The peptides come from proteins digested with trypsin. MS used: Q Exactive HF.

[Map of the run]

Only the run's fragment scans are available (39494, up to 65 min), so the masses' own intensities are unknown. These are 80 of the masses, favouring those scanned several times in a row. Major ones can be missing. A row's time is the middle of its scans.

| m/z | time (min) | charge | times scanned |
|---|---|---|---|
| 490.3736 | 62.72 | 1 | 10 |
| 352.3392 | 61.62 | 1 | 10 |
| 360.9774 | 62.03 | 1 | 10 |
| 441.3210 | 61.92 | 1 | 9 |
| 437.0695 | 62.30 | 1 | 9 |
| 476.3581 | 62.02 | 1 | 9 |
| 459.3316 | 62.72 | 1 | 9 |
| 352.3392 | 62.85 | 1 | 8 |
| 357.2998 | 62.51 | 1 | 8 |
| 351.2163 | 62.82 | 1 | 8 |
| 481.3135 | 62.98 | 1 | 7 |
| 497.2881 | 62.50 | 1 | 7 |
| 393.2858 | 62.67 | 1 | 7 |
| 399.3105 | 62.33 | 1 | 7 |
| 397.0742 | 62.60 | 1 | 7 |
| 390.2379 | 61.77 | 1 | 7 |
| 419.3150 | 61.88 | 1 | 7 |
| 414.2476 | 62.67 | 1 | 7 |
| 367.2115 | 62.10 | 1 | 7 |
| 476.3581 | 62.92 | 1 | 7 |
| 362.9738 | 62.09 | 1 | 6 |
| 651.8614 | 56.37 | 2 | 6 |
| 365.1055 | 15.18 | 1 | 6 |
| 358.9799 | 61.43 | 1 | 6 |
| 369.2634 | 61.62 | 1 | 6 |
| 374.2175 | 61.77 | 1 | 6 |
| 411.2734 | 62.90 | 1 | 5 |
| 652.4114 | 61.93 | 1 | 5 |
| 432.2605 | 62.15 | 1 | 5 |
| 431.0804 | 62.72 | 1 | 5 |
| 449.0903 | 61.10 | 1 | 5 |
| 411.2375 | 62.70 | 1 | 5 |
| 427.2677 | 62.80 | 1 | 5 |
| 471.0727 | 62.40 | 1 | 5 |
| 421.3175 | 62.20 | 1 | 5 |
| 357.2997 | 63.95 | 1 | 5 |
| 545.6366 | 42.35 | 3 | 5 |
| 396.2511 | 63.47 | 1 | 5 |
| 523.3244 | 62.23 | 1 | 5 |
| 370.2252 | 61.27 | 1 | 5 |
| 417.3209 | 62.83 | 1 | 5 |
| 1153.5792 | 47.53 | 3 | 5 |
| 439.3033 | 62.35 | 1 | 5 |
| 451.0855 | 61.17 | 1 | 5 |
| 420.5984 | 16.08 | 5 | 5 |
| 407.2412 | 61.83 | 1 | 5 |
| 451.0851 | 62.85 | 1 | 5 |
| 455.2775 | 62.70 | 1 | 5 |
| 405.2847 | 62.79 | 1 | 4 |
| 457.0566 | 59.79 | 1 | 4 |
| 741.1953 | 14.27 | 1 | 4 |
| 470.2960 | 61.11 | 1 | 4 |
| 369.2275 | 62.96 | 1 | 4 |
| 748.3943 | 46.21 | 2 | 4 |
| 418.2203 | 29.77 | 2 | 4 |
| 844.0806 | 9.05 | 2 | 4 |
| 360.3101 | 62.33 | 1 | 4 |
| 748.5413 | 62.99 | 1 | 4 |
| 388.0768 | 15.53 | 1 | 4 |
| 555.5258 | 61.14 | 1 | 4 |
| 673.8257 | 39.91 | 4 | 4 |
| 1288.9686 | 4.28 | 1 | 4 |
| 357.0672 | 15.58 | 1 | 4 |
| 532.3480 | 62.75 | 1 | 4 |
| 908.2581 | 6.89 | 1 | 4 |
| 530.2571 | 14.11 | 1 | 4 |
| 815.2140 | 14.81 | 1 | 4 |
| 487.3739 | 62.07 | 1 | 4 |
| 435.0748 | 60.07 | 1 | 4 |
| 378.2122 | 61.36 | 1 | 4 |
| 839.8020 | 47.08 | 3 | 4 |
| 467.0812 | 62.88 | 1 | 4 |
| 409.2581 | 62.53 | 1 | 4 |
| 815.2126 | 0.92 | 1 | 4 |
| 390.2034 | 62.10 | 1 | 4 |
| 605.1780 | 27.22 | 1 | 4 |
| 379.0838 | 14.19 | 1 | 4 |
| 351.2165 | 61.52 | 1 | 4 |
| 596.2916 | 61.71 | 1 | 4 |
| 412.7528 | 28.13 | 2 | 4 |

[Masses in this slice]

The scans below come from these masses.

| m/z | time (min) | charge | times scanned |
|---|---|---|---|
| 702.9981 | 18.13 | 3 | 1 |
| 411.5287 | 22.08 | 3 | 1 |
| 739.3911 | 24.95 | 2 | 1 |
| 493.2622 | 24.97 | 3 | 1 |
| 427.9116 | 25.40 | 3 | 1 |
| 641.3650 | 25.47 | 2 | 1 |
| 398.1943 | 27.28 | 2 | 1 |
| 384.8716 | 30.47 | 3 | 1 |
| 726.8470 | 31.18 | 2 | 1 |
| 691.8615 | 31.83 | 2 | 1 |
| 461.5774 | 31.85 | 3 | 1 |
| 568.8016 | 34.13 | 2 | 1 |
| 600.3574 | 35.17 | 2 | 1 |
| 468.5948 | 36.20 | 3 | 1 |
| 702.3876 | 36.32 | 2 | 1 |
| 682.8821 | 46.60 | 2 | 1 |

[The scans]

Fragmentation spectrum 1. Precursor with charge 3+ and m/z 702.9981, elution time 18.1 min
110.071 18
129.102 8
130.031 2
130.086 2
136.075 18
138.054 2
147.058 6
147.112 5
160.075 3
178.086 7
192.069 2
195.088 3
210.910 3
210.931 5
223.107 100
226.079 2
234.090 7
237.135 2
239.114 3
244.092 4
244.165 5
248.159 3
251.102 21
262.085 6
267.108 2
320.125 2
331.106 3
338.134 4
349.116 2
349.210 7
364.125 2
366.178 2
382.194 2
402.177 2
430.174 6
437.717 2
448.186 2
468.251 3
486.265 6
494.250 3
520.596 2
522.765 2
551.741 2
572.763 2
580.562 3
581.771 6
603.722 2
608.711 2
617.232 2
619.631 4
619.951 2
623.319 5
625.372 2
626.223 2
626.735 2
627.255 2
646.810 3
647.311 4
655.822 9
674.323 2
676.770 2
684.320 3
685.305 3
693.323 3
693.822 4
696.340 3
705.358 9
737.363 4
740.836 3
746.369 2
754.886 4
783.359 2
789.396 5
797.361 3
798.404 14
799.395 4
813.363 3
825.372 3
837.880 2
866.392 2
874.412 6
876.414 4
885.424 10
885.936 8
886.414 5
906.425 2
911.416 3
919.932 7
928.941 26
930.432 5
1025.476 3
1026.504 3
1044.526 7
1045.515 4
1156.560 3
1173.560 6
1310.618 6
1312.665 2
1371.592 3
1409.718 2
Assignment: SYSC[+71.0371]SVVHEGLHNHHTTK - 0.90
Peak annotations: 223.107 a2; 928.941 y16++; 251.102 b2; 110.071 Imm-H; 136.075 Imm-Y; 798.404 y14++; 885.424 y15++; 655.822 y11++; 705.358 y12++; 129.102 y1-H2O; 1044.526 y9; 349.210 y3; 919.932 y16-H2O++; 234.090 SC[+71.0371]-CO internal; 486.265 y4; 262.085 SC[+71.0371] internal; 874.412 y7; 1173.560 y10; 1310.618 y11; 623.319 y5; 930.432 b16++; 147.112 y1; 789.396 y14-H2O++; 338.134 b3; 647.311 y11-NH3++; 876.414 y15-H2O++; 737.363 y6; 754.886 y13++; 619.631 y16+++; 797.361 b7; 248.159 y2; 1156.560 y10-NH3; 468.251 y4-H2O; 696.340 y12-H2O++; 239.114 HT internal; 646.810 y11-H2O++; 494.250 y8++; 1026.504 y9-H2O; 331.106 SC[+71.0371]S-H2O internal; 746.369 y13-NH3++; 448.186 SC[+71.0371]SV internal; 267.108 HE internal; 130.086 y1-NH3; 237.135 VH internal; 349.116 SC[+71.0371]S internal; 1409.718 y12; 320.125 b3-H2O; 366.178 VHE internal; 437.717 y7++; 522.765 y9++; 551.741 b10-H2O++

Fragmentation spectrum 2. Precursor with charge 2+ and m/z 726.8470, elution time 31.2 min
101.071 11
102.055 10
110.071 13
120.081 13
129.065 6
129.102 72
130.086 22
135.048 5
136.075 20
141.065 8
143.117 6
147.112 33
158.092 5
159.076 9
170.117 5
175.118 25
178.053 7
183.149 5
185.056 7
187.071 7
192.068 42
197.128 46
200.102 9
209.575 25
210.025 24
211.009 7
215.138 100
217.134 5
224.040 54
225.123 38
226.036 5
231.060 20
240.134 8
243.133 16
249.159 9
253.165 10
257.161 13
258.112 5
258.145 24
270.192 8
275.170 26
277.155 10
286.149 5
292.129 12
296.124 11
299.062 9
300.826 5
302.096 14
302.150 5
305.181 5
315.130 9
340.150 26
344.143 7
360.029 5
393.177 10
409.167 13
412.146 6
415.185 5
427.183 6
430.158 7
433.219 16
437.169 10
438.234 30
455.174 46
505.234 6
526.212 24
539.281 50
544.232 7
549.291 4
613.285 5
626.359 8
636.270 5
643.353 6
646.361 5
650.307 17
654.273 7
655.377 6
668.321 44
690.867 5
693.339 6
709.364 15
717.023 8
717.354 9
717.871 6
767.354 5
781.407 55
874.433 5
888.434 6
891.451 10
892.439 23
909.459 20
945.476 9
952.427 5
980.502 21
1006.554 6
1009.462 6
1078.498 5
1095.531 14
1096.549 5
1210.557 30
Assignment: ELDDAQLETYQK - 0.99
Peak annotations: 215.138 a2; 129.102 y1-H2O; 781.407 y6; 539.281 y4; 455.174 b4-H2O; 668.321 y5; 225.123 b2-H2O; 147.112 y1; 438.234 y3; 1210.557 y10; 275.170 y2; 340.150 b3-H2O; 258.145 y2-NH3; 526.212 b5-H2O; 892.439 y7-NH3; 130.086 y1-NH3; 980.502 y8; 909.459 y7; 231.060 DD internal; 136.075 Imm-Y; 650.307 y5-H2O; 243.133 b2; 302.096 DDA internal; 1095.531 y9; 257.161 y2-H2O; 292.129 YQ internal; 101.071 Imm-Q; 891.451 y7-H2O; 102.055 a1; 393.177 TYQ internal; 200.102 AQ internal; 315.130 DAQ internal; 159.076 DA-CO internal; 430.158 DDAQ internal; 344.143 LDD internal; 187.071 DA internal; 654.273 b6-H2O; 1078.498 y9-NH3; 767.354 b7-H2O

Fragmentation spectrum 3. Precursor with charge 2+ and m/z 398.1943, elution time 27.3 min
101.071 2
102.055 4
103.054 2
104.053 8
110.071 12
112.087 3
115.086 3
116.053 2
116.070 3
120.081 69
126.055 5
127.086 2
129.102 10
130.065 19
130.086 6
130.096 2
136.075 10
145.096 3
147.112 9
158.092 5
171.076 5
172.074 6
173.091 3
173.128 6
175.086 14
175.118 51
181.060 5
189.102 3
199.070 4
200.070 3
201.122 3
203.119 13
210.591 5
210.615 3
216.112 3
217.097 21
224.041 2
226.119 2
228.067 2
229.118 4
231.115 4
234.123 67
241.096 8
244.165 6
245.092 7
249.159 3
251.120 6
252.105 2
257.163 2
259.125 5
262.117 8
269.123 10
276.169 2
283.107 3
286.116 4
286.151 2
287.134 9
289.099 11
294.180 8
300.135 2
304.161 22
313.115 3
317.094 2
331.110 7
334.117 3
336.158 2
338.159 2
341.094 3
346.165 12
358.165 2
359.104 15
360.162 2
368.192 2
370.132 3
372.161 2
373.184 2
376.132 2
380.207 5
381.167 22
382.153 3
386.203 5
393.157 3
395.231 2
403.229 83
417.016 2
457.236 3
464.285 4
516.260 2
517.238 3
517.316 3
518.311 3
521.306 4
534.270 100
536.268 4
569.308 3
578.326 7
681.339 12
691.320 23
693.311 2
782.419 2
Assignment: not identified

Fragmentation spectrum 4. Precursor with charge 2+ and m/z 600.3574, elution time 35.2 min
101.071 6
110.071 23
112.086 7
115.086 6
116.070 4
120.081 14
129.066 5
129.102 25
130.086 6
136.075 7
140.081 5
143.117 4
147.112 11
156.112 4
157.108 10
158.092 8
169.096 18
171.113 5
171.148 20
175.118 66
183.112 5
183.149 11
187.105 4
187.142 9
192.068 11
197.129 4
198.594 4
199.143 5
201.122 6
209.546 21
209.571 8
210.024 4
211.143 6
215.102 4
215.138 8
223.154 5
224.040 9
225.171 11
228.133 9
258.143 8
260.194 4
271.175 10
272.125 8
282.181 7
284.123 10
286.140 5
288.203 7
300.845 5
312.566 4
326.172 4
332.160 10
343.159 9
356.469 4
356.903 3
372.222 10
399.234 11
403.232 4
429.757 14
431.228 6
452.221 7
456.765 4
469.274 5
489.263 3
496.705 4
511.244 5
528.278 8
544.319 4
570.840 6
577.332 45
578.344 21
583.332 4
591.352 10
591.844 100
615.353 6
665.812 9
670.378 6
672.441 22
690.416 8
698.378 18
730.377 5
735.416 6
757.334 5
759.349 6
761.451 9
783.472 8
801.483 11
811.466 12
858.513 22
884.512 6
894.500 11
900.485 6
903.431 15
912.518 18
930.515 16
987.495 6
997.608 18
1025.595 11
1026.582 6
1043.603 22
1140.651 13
Assignment: RLEEGLITLR - 0.99
Peak annotations: 591.844 p-NH3++; 175.118 y1; 672.441 y6; 1043.603 y9; 698.378 b6; 912.518 b8; 997.608 a9; 930.515 y8; 811.466 b7; 801.483 y7; 894.500 b8-H2O; 399.234 b3; 1025.595 b9; 591.352 p-H2O++; 157.108 y1-H2O; 372.222 y3-NH3; 271.175 y2-NH3; 528.278 b4; 158.092 y1-NH3; 783.472 y7-H2O; 112.086 Imm-R-NH3; 288.203 y2; 1026.582 y9-NH3; 511.244 b4-NH3; 456.765 b8++

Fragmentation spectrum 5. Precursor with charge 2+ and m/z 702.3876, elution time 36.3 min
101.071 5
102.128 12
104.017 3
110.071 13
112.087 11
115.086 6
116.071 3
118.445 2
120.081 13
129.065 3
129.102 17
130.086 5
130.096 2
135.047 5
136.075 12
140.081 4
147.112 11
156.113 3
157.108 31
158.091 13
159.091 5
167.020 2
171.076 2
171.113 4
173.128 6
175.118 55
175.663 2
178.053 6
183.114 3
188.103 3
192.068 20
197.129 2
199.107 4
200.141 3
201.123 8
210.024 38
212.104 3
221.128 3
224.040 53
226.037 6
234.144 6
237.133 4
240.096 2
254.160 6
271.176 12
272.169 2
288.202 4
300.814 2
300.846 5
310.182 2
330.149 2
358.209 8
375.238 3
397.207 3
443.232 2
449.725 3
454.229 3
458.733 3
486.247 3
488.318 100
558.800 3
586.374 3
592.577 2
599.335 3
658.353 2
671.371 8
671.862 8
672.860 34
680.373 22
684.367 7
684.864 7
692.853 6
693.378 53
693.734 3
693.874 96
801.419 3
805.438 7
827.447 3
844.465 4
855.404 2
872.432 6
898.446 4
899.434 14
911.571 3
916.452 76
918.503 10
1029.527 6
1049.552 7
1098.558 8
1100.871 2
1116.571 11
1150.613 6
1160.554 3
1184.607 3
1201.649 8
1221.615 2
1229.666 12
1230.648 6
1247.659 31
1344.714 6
Assignment: RPTMLTTDLSLR - 0.99
Peak annotations: 488.318 y4; 693.874 p-NH3++; 916.452 b8; 175.118 y1; 693.378 p-H2O++; 157.108 y1-H2O; 1247.659 y11; 899.434 b8-NH3; 158.091 y1-NH3; 271.176 y2-NH3; 1229.666 b11; 112.087 Imm-R-NH3; 1116.571 b10; 201.123 LS internal; 358.209 y3-NH3; 1098.558 b10-H2O; 805.438 y7; 1049.552 y9; 1029.527 b9; 173.128 LS-CO internal; 1150.613 y10; 254.160 b2; 1230.648 y11-NH3; 288.202 y2; 237.133 b2-NH3; 199.107 PT internal; 171.113 PT-CO internal; 898.446 b8-H2O; 375.238 y3; 458.733 b8++; 183.114 LS-H2O internal; 801.419 b7; 599.335 b5; 449.725 b8-H2O++; 486.247 b4; 330.149 PTM internal; 443.232 PTML internal

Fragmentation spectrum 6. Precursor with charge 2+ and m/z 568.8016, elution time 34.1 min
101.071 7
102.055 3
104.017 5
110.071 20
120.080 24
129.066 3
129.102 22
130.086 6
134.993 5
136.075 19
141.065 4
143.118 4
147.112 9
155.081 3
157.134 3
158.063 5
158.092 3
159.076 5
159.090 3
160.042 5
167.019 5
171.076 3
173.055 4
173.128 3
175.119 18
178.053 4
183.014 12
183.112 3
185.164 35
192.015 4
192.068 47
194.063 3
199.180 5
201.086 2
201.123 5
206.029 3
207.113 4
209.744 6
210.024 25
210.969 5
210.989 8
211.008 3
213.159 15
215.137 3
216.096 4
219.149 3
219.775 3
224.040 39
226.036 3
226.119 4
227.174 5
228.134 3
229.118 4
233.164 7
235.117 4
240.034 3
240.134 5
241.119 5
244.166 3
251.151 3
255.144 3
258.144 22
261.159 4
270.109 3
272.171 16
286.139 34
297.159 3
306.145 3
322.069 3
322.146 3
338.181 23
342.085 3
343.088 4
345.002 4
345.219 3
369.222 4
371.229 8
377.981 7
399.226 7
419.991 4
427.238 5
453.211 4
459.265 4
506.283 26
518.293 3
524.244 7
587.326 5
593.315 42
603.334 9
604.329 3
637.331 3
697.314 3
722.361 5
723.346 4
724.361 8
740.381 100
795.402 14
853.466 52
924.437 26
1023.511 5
Assignment: LVEASLADYR - 0.99
Peak annotations: 185.164 a2; 924.437 y8; 338.181 y2; 136.075 Imm-Y; 175.119 y1; 213.159 b2; 795.402 y7; 724.361 y6; 524.244 y4; 1023.511 y9; 453.211 y3; 102.055 Imm-E; 637.331 y5; 158.092 y1-NH3

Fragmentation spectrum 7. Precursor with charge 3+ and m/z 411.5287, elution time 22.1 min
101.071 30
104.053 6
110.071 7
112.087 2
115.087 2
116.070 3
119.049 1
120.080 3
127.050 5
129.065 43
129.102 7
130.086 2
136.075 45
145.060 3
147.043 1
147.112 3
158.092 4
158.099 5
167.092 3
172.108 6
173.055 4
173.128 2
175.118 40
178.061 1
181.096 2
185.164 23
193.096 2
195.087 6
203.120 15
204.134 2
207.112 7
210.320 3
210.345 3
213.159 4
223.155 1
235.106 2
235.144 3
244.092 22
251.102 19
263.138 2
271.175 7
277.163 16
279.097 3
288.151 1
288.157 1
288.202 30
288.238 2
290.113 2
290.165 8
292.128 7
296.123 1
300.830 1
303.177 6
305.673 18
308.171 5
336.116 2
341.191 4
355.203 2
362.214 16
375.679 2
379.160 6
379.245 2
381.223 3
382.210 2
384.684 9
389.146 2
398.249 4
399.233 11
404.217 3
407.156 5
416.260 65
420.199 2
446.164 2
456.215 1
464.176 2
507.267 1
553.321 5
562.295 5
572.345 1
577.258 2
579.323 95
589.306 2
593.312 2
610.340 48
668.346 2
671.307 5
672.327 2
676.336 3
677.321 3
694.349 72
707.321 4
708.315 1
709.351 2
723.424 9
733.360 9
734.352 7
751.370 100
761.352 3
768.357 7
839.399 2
Assignment: MVYAPSQDHGK - 0.90
Peak annotations: 136.075 Imm-Y; 101.071 Imm-Q; 203.120 a2; 384.684 y7++; 110.071 Imm-H; 129.102 y1-H2O; 768.357 y7; 104.053 Imm-M; 671.307 y6; 341.191 y3; 147.112 y1; 130.086 y1-NH3; 839.399 y8; 420.199 y8++; 375.679 y7-H2O++; 204.134 y2; 456.215 y4
Probable second peptide in the scan: AGDYQLR/2 at m/z 411.71, with 129.065 b2; 175.118 y1; 244.092 b3; 288.202 y2; 407.156 b4; 416.260 y3; 579.323 y4; 694.349 y5; 751.370 y6

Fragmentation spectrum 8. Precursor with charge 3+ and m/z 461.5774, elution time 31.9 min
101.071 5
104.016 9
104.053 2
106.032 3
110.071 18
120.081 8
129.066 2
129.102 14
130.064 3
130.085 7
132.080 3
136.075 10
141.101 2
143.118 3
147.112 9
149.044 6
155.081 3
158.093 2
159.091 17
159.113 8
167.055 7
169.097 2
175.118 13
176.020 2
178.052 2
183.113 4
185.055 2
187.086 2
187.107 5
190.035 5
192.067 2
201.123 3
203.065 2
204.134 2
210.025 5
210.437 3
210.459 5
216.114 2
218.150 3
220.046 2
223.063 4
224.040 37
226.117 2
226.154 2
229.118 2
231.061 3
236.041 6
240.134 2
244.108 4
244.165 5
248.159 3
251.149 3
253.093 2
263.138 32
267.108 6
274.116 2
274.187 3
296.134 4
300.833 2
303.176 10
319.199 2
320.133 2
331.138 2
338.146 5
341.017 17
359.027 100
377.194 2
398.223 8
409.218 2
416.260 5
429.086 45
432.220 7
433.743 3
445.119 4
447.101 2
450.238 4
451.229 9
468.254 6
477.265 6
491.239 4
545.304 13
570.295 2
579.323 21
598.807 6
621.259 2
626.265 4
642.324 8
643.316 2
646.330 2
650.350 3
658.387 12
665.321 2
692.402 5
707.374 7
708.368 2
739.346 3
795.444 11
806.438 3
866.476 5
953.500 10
Assignment: VSGWSAHIIEQR - 0.99
Peak annotations: 110.071 Imm-H; 159.091 Imm-W; 175.118 y1; 545.304 y4; 658.387 y5; 795.444 y6; 303.176 y2; 953.500 y8; 642.324 y11++; 159.113 a2; 398.223 y6++; 432.220 y3; 477.265 y8++; 468.254 y8-H2O++; 598.807 y10++; 187.107 b2; 866.476 y7; 101.071 Imm-Q; 296.134 SAH internal; 433.743 y7++; 158.093 y1-NH3; 331.138 SGW internal; 169.097 b2-H2O; 570.295 y9++; 409.218 SAHI internal; 226.117 b3-H2O

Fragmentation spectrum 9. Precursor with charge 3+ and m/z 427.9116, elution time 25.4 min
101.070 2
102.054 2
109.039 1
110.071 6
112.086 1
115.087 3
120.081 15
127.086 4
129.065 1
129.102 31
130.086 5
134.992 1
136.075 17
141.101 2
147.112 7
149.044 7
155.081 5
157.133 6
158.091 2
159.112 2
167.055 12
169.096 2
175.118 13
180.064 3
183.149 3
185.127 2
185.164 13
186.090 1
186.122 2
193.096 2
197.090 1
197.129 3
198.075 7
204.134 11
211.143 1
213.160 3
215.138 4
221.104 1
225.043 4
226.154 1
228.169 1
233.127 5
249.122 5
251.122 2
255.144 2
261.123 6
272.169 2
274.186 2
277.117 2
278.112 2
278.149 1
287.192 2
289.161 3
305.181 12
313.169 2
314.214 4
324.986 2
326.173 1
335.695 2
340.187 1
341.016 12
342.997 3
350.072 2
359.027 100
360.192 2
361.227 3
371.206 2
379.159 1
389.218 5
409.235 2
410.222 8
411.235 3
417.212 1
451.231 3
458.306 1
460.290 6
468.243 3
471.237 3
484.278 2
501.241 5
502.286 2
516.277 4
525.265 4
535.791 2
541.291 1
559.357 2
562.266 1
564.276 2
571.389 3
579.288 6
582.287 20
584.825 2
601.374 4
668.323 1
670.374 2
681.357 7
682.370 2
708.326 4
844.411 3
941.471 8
Assignment: LVKPYVGGYTGK - 0.99
Peak annotations: 129.102 y1-H2O; 582.287 y6; 136.075 Imm-Y; 185.164 a2; 305.181 y3; 204.134 y2; 941.471 y9; 147.112 y1; 681.357 y7; 130.086 y1-NH3; 389.218 KPY internal; 525.265 y5; 601.374 b5; 213.160 b2; 471.237 y9++; 468.243 y4; 844.411 y8; 360.192 PYV internal; 186.122 y2-H2O; 564.276 y6-H2O; 278.112 GGY internal; 584.825 y11++; 417.212 PYVG internal; 211.143 b4-NH3++; 379.159 GGYT internal

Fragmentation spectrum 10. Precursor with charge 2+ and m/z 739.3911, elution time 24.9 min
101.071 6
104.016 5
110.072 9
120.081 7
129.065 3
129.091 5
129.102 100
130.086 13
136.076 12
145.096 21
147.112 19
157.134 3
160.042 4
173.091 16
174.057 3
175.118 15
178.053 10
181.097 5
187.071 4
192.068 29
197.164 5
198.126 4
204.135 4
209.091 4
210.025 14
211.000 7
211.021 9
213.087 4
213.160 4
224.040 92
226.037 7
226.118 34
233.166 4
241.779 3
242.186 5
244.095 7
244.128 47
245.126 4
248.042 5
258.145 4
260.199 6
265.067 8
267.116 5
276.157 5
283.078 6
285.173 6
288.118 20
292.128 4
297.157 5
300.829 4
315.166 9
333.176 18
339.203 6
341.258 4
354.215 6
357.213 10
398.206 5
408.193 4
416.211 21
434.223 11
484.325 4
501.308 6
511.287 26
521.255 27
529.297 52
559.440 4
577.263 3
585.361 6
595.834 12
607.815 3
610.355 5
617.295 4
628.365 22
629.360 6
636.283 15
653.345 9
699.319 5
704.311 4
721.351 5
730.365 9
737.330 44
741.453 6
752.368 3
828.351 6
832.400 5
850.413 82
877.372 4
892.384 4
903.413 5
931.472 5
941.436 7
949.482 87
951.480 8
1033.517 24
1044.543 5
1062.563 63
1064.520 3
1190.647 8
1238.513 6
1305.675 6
Assignment: TADKLVLTDSTGEK - 0.99
Peak annotations: 129.102 y1-H2O; 949.482 y9; 850.413 y8; 1062.563 y10; 529.297 b5; 244.128 DK internal; 737.330 y7; 521.255 y5; 511.287 b5-H2O; 628.365 b6; 145.096 a2; 416.211 b4; 288.118 b3; 147.112 y1; 333.176 y3; 173.091 b2; 636.283 y6; 130.086 y1-NH3; 595.834 y11++; 434.223 y4; 357.213 DKL internal; 315.166 y3-H2O; 653.345 y12++; 1305.675 y12; 741.453 b7; 610.355 b6-H2O; 276.157 y2; 398.206 b4-H2O; 931.472 y9-H2O; 242.186 KL internal; 832.400 y8-H2O; 187.071 AD internal; 213.160 LV internal; 258.145 y2-H2O

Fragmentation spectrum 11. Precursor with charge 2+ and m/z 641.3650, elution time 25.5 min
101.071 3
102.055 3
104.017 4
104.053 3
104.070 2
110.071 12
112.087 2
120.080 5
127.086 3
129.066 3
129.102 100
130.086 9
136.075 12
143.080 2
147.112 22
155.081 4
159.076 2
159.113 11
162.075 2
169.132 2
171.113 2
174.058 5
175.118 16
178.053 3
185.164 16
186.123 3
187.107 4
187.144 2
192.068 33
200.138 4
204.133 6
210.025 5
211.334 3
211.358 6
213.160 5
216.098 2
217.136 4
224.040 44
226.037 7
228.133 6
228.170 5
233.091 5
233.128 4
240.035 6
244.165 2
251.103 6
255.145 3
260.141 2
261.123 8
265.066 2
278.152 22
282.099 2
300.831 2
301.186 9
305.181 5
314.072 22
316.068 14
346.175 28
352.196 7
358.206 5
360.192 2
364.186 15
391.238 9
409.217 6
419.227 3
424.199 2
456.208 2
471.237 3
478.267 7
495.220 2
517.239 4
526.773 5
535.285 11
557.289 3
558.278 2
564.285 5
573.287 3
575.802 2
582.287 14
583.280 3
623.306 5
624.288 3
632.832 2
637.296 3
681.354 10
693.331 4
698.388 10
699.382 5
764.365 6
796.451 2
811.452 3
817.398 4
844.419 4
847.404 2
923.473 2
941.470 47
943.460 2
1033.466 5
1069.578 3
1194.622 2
Same neutral mass as scan 9, at another charge and at about the same time. Recurring here: that scan's y1, y2, y3, y6, y7, y8, y9 and y9++.
Assignment: LVKPYVGGYTGK - 0.99
Peak annotations: 129.102 y1-H2O; 941.470 y9; 147.112 y1; 185.164 a2; 582.287 y6; 136.075 Imm-Y; 535.285 y10++; 681.354 y7; 130.086 y1-NH3; 204.133 y2; 526.773 y10-NH3++; 213.160 b2; 305.181 y3; 844.419 y8; 187.107 y2-NH3; 471.237 y9++; 637.296 PYVGGY internal; 186.123 y2-H2O; 360.192 PYV internal

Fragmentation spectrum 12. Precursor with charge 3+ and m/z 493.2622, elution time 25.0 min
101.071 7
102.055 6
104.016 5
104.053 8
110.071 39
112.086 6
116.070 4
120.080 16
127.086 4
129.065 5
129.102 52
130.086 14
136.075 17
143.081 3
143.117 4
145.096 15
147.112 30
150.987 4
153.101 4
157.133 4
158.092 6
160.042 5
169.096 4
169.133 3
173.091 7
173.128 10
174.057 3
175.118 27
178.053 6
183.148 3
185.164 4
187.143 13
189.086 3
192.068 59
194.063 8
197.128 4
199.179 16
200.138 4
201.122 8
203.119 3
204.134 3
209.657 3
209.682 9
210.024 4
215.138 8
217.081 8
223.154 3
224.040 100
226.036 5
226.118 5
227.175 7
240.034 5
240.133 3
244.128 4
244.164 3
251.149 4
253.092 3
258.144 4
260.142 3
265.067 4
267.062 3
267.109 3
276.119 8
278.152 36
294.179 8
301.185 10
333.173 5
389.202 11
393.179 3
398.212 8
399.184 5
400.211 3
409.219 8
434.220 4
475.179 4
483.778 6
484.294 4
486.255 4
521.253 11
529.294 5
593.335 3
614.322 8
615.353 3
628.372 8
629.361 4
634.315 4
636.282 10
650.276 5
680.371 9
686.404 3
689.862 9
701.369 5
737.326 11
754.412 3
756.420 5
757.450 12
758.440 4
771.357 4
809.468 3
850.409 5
Same neutral mass as scan 10, at another charge and at about the same time. Recurring here: that scan's b6, y1, y3, y4, y5, y6, y7 and y8.
Assignment: TADKLVLTDSTGEK - 0.90
Peak annotations: 129.102 y1-H2O; 147.112 y1; 145.096 a2; 130.086 y1-NH3; 737.326 y7; 521.253 y5; 636.282 y6; 628.372 b6; 173.091 b2; 102.055 Imm-E; 399.184 b4-NH3; 529.294 b5; 850.409 y8; 333.173 y3; 434.220 y4; 258.144 y2-H2O

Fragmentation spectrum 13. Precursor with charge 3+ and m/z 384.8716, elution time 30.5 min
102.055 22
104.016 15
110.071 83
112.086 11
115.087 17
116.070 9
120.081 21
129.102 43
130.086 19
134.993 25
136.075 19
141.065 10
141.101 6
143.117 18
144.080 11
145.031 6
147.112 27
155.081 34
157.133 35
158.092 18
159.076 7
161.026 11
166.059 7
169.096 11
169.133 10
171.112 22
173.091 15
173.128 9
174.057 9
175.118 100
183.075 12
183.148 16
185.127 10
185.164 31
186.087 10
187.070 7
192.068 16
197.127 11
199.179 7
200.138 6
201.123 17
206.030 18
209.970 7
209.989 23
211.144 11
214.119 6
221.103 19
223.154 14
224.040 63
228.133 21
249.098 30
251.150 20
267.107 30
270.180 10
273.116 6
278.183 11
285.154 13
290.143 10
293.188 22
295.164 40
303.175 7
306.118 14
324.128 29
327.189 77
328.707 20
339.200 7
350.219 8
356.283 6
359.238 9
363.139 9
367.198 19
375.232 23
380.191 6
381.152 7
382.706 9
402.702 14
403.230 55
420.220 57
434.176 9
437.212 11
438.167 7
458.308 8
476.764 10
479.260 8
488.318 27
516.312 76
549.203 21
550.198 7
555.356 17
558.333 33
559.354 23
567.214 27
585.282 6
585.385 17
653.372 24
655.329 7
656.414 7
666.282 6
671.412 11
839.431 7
Assignment: EALGEHILDR - 0.99
Peak annotations: 175.118 y1; 110.071 Imm-H; 327.189 y5++; 516.312 y4; 420.220 y7++; 403.230 y3; 324.128 GEH internal; 653.372 y5; 102.055 a1; 158.092 y1-NH3; 173.091 a2; 306.118 GEH-H2O internal; 183.075 b2-H2O; 112.086 Imm-R-NH3; 437.212 LGEH internal; 290.143 y2; 476.764 y8++; 382.706 y6-H2O++; 479.260 HILD internal; 839.431 y7; 380.191 EHI internal; 273.116 y2-NH3

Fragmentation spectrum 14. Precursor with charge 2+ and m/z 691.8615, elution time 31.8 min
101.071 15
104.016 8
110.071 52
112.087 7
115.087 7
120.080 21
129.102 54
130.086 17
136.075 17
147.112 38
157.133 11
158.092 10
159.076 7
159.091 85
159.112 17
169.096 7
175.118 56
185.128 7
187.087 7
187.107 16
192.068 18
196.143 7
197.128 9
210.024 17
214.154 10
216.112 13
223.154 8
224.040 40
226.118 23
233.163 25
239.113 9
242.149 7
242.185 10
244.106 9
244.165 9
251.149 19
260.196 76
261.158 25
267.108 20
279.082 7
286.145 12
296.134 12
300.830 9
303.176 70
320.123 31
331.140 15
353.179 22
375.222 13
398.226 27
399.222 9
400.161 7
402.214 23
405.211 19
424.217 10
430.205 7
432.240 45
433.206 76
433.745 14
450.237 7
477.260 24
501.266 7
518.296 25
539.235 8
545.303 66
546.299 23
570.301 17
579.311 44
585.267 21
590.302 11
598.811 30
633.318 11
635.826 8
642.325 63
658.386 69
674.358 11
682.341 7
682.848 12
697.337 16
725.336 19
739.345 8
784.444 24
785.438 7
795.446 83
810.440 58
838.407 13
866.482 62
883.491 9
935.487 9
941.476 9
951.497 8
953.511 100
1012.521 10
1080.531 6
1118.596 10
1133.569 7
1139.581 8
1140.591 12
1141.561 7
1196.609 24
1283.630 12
Same neutral mass as scan 8, in a different charge state and at about the same time. Shared peaks include that scan's y6++, y7, y7++, y8, y8++, y9++, y10++ and y11++.
Assignment: VSGWSAHIIEQR - 0.99
Peak annotations: 953.511 y8; 159.091 Imm-W; 795.446 y6; 303.176 y2; 658.386 y5; 545.303 y4; 642.325 y11++; 866.482 y7; 175.118 y1; 110.071 Imm-H; 598.811 y10++; 398.226 y6++; 1196.609 y10; 477.260 y8++; 226.118 b3-H2O; 402.214 a4; 725.336 b7; 251.149 HI internal; 159.112 a2; 570.301 y9++; 697.337 a7; 187.107 b2; 331.140 SGW internal; 101.071 Imm-Q; 433.745 y7++; 216.112 GW-CO internal; 838.407 b8; 1283.630 y11; 682.848 p-H2O++; 296.134 SAH internal; 633.318 y11-H2O++; 590.302 y10-NH3++; 158.092 y1-NH3; 244.106 GW internal; 1139.581 y9; 951.497 b9; 223.154 HI-CO internal; 169.096 b2-H2O; 159.076 SA internal; 430.205 b4; 112.087 Imm-R-NH3; 1080.531 b10

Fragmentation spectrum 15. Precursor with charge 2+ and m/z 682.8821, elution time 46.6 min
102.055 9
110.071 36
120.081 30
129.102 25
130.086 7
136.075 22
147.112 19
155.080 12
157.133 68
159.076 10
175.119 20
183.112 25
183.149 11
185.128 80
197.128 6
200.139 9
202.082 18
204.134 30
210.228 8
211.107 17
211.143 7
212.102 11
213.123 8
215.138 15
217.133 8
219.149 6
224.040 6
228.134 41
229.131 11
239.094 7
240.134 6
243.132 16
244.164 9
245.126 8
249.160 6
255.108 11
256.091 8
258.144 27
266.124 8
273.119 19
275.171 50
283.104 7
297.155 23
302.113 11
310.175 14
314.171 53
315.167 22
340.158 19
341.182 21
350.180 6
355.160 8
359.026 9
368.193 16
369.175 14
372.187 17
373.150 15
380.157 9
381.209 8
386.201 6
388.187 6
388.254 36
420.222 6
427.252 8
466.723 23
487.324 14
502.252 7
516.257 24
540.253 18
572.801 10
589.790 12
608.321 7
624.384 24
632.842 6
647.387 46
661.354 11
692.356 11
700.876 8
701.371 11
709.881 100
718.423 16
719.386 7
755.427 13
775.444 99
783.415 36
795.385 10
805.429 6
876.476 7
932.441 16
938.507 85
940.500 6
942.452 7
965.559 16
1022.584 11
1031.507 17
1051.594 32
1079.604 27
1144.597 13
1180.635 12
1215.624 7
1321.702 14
Assignment: ALEIYGAPIYVR - 0.50; else ALELYGAPIYVR - 0.50
Peak annotations (top candidate): 775.444 y7; 938.507 y8; 185.128 b2; 157.133 a2; 314.171 b3; 647.387 y5; 1051.594 y9; 136.075 Imm-Y; 175.119 y1; 718.423 y6; 1180.635 y10; 102.055 Imm-E; 427.252 b4; 420.222 y3-NH3

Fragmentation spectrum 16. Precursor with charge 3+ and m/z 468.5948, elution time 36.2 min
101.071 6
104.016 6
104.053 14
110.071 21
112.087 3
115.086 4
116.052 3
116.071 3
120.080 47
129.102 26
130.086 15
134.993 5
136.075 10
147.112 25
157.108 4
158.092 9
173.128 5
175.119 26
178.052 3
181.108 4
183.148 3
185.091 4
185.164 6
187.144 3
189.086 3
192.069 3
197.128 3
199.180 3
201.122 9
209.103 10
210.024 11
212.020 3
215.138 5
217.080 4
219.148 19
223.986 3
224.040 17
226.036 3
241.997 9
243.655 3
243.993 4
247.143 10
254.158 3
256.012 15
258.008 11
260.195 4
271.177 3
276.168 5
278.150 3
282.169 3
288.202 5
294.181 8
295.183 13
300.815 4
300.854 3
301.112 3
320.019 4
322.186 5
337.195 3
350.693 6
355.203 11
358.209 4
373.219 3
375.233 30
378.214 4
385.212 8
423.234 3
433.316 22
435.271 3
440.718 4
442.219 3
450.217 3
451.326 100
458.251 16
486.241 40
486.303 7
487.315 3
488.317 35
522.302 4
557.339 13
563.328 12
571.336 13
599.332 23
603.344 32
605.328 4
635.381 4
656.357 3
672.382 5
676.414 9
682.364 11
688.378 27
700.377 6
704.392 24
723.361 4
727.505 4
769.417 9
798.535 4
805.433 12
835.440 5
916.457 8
Same neutral mass as scan 5, in a different charge state and at about the same time. Recurring here: that scan's b4, b5, b8, y1, y2, y3, y4 and y7.
Assignment: RPTMLTTDLSLR - 0.99
Peak annotations: 486.241 b4; 488.317 y4; 603.344 y5; 375.233 y3; 175.119 y1; 704.392 y6; 599.332 b5; 458.251 a4; 104.053 Imm-M; 571.336 a5; 805.433 y7; 682.364 b6-H2O; 355.203 b3; 158.092 y1-NH3; 916.457 b8; 700.377 b6; 350.693 b6++; 288.202 y2; 672.382 a6; 358.209 y3-NH3; 157.108 y1-H2O; 112.087 Imm-R-NH3; 254.158 b2; 450.217 b8-NH3++; 337.195 b3-H2O; 271.177 y2-NH3

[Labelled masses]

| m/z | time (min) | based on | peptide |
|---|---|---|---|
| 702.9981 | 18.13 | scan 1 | SYSC[+71.0371]SVVHEGLHNHHTTK |
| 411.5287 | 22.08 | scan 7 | MVYAPSQDHGK |
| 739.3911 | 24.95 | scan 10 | TADKLVLTDSTGEK |
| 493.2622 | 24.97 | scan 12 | TADKLVLTDSTGEK |
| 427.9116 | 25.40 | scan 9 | LVKPYVGGYTGK |
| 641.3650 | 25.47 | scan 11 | LVKPYVGGYTGK |
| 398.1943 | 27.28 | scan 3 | unknown |
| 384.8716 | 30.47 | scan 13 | EALGEHILDR |
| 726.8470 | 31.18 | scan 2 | ELDDAQLETYQK |
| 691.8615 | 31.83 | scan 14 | VSGWSAHIIEQR |
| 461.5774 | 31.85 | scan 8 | VSGWSAHIIEQR |
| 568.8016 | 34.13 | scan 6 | LVEASLADYR |
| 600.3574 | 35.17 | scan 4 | RLEEGLITLR |
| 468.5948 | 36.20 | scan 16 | RPTMLTTDLSLR |
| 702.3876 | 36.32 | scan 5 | RPTMLTTDLSLR |
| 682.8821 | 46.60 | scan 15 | ALEIYGAPIYVR (I or L uncertain) |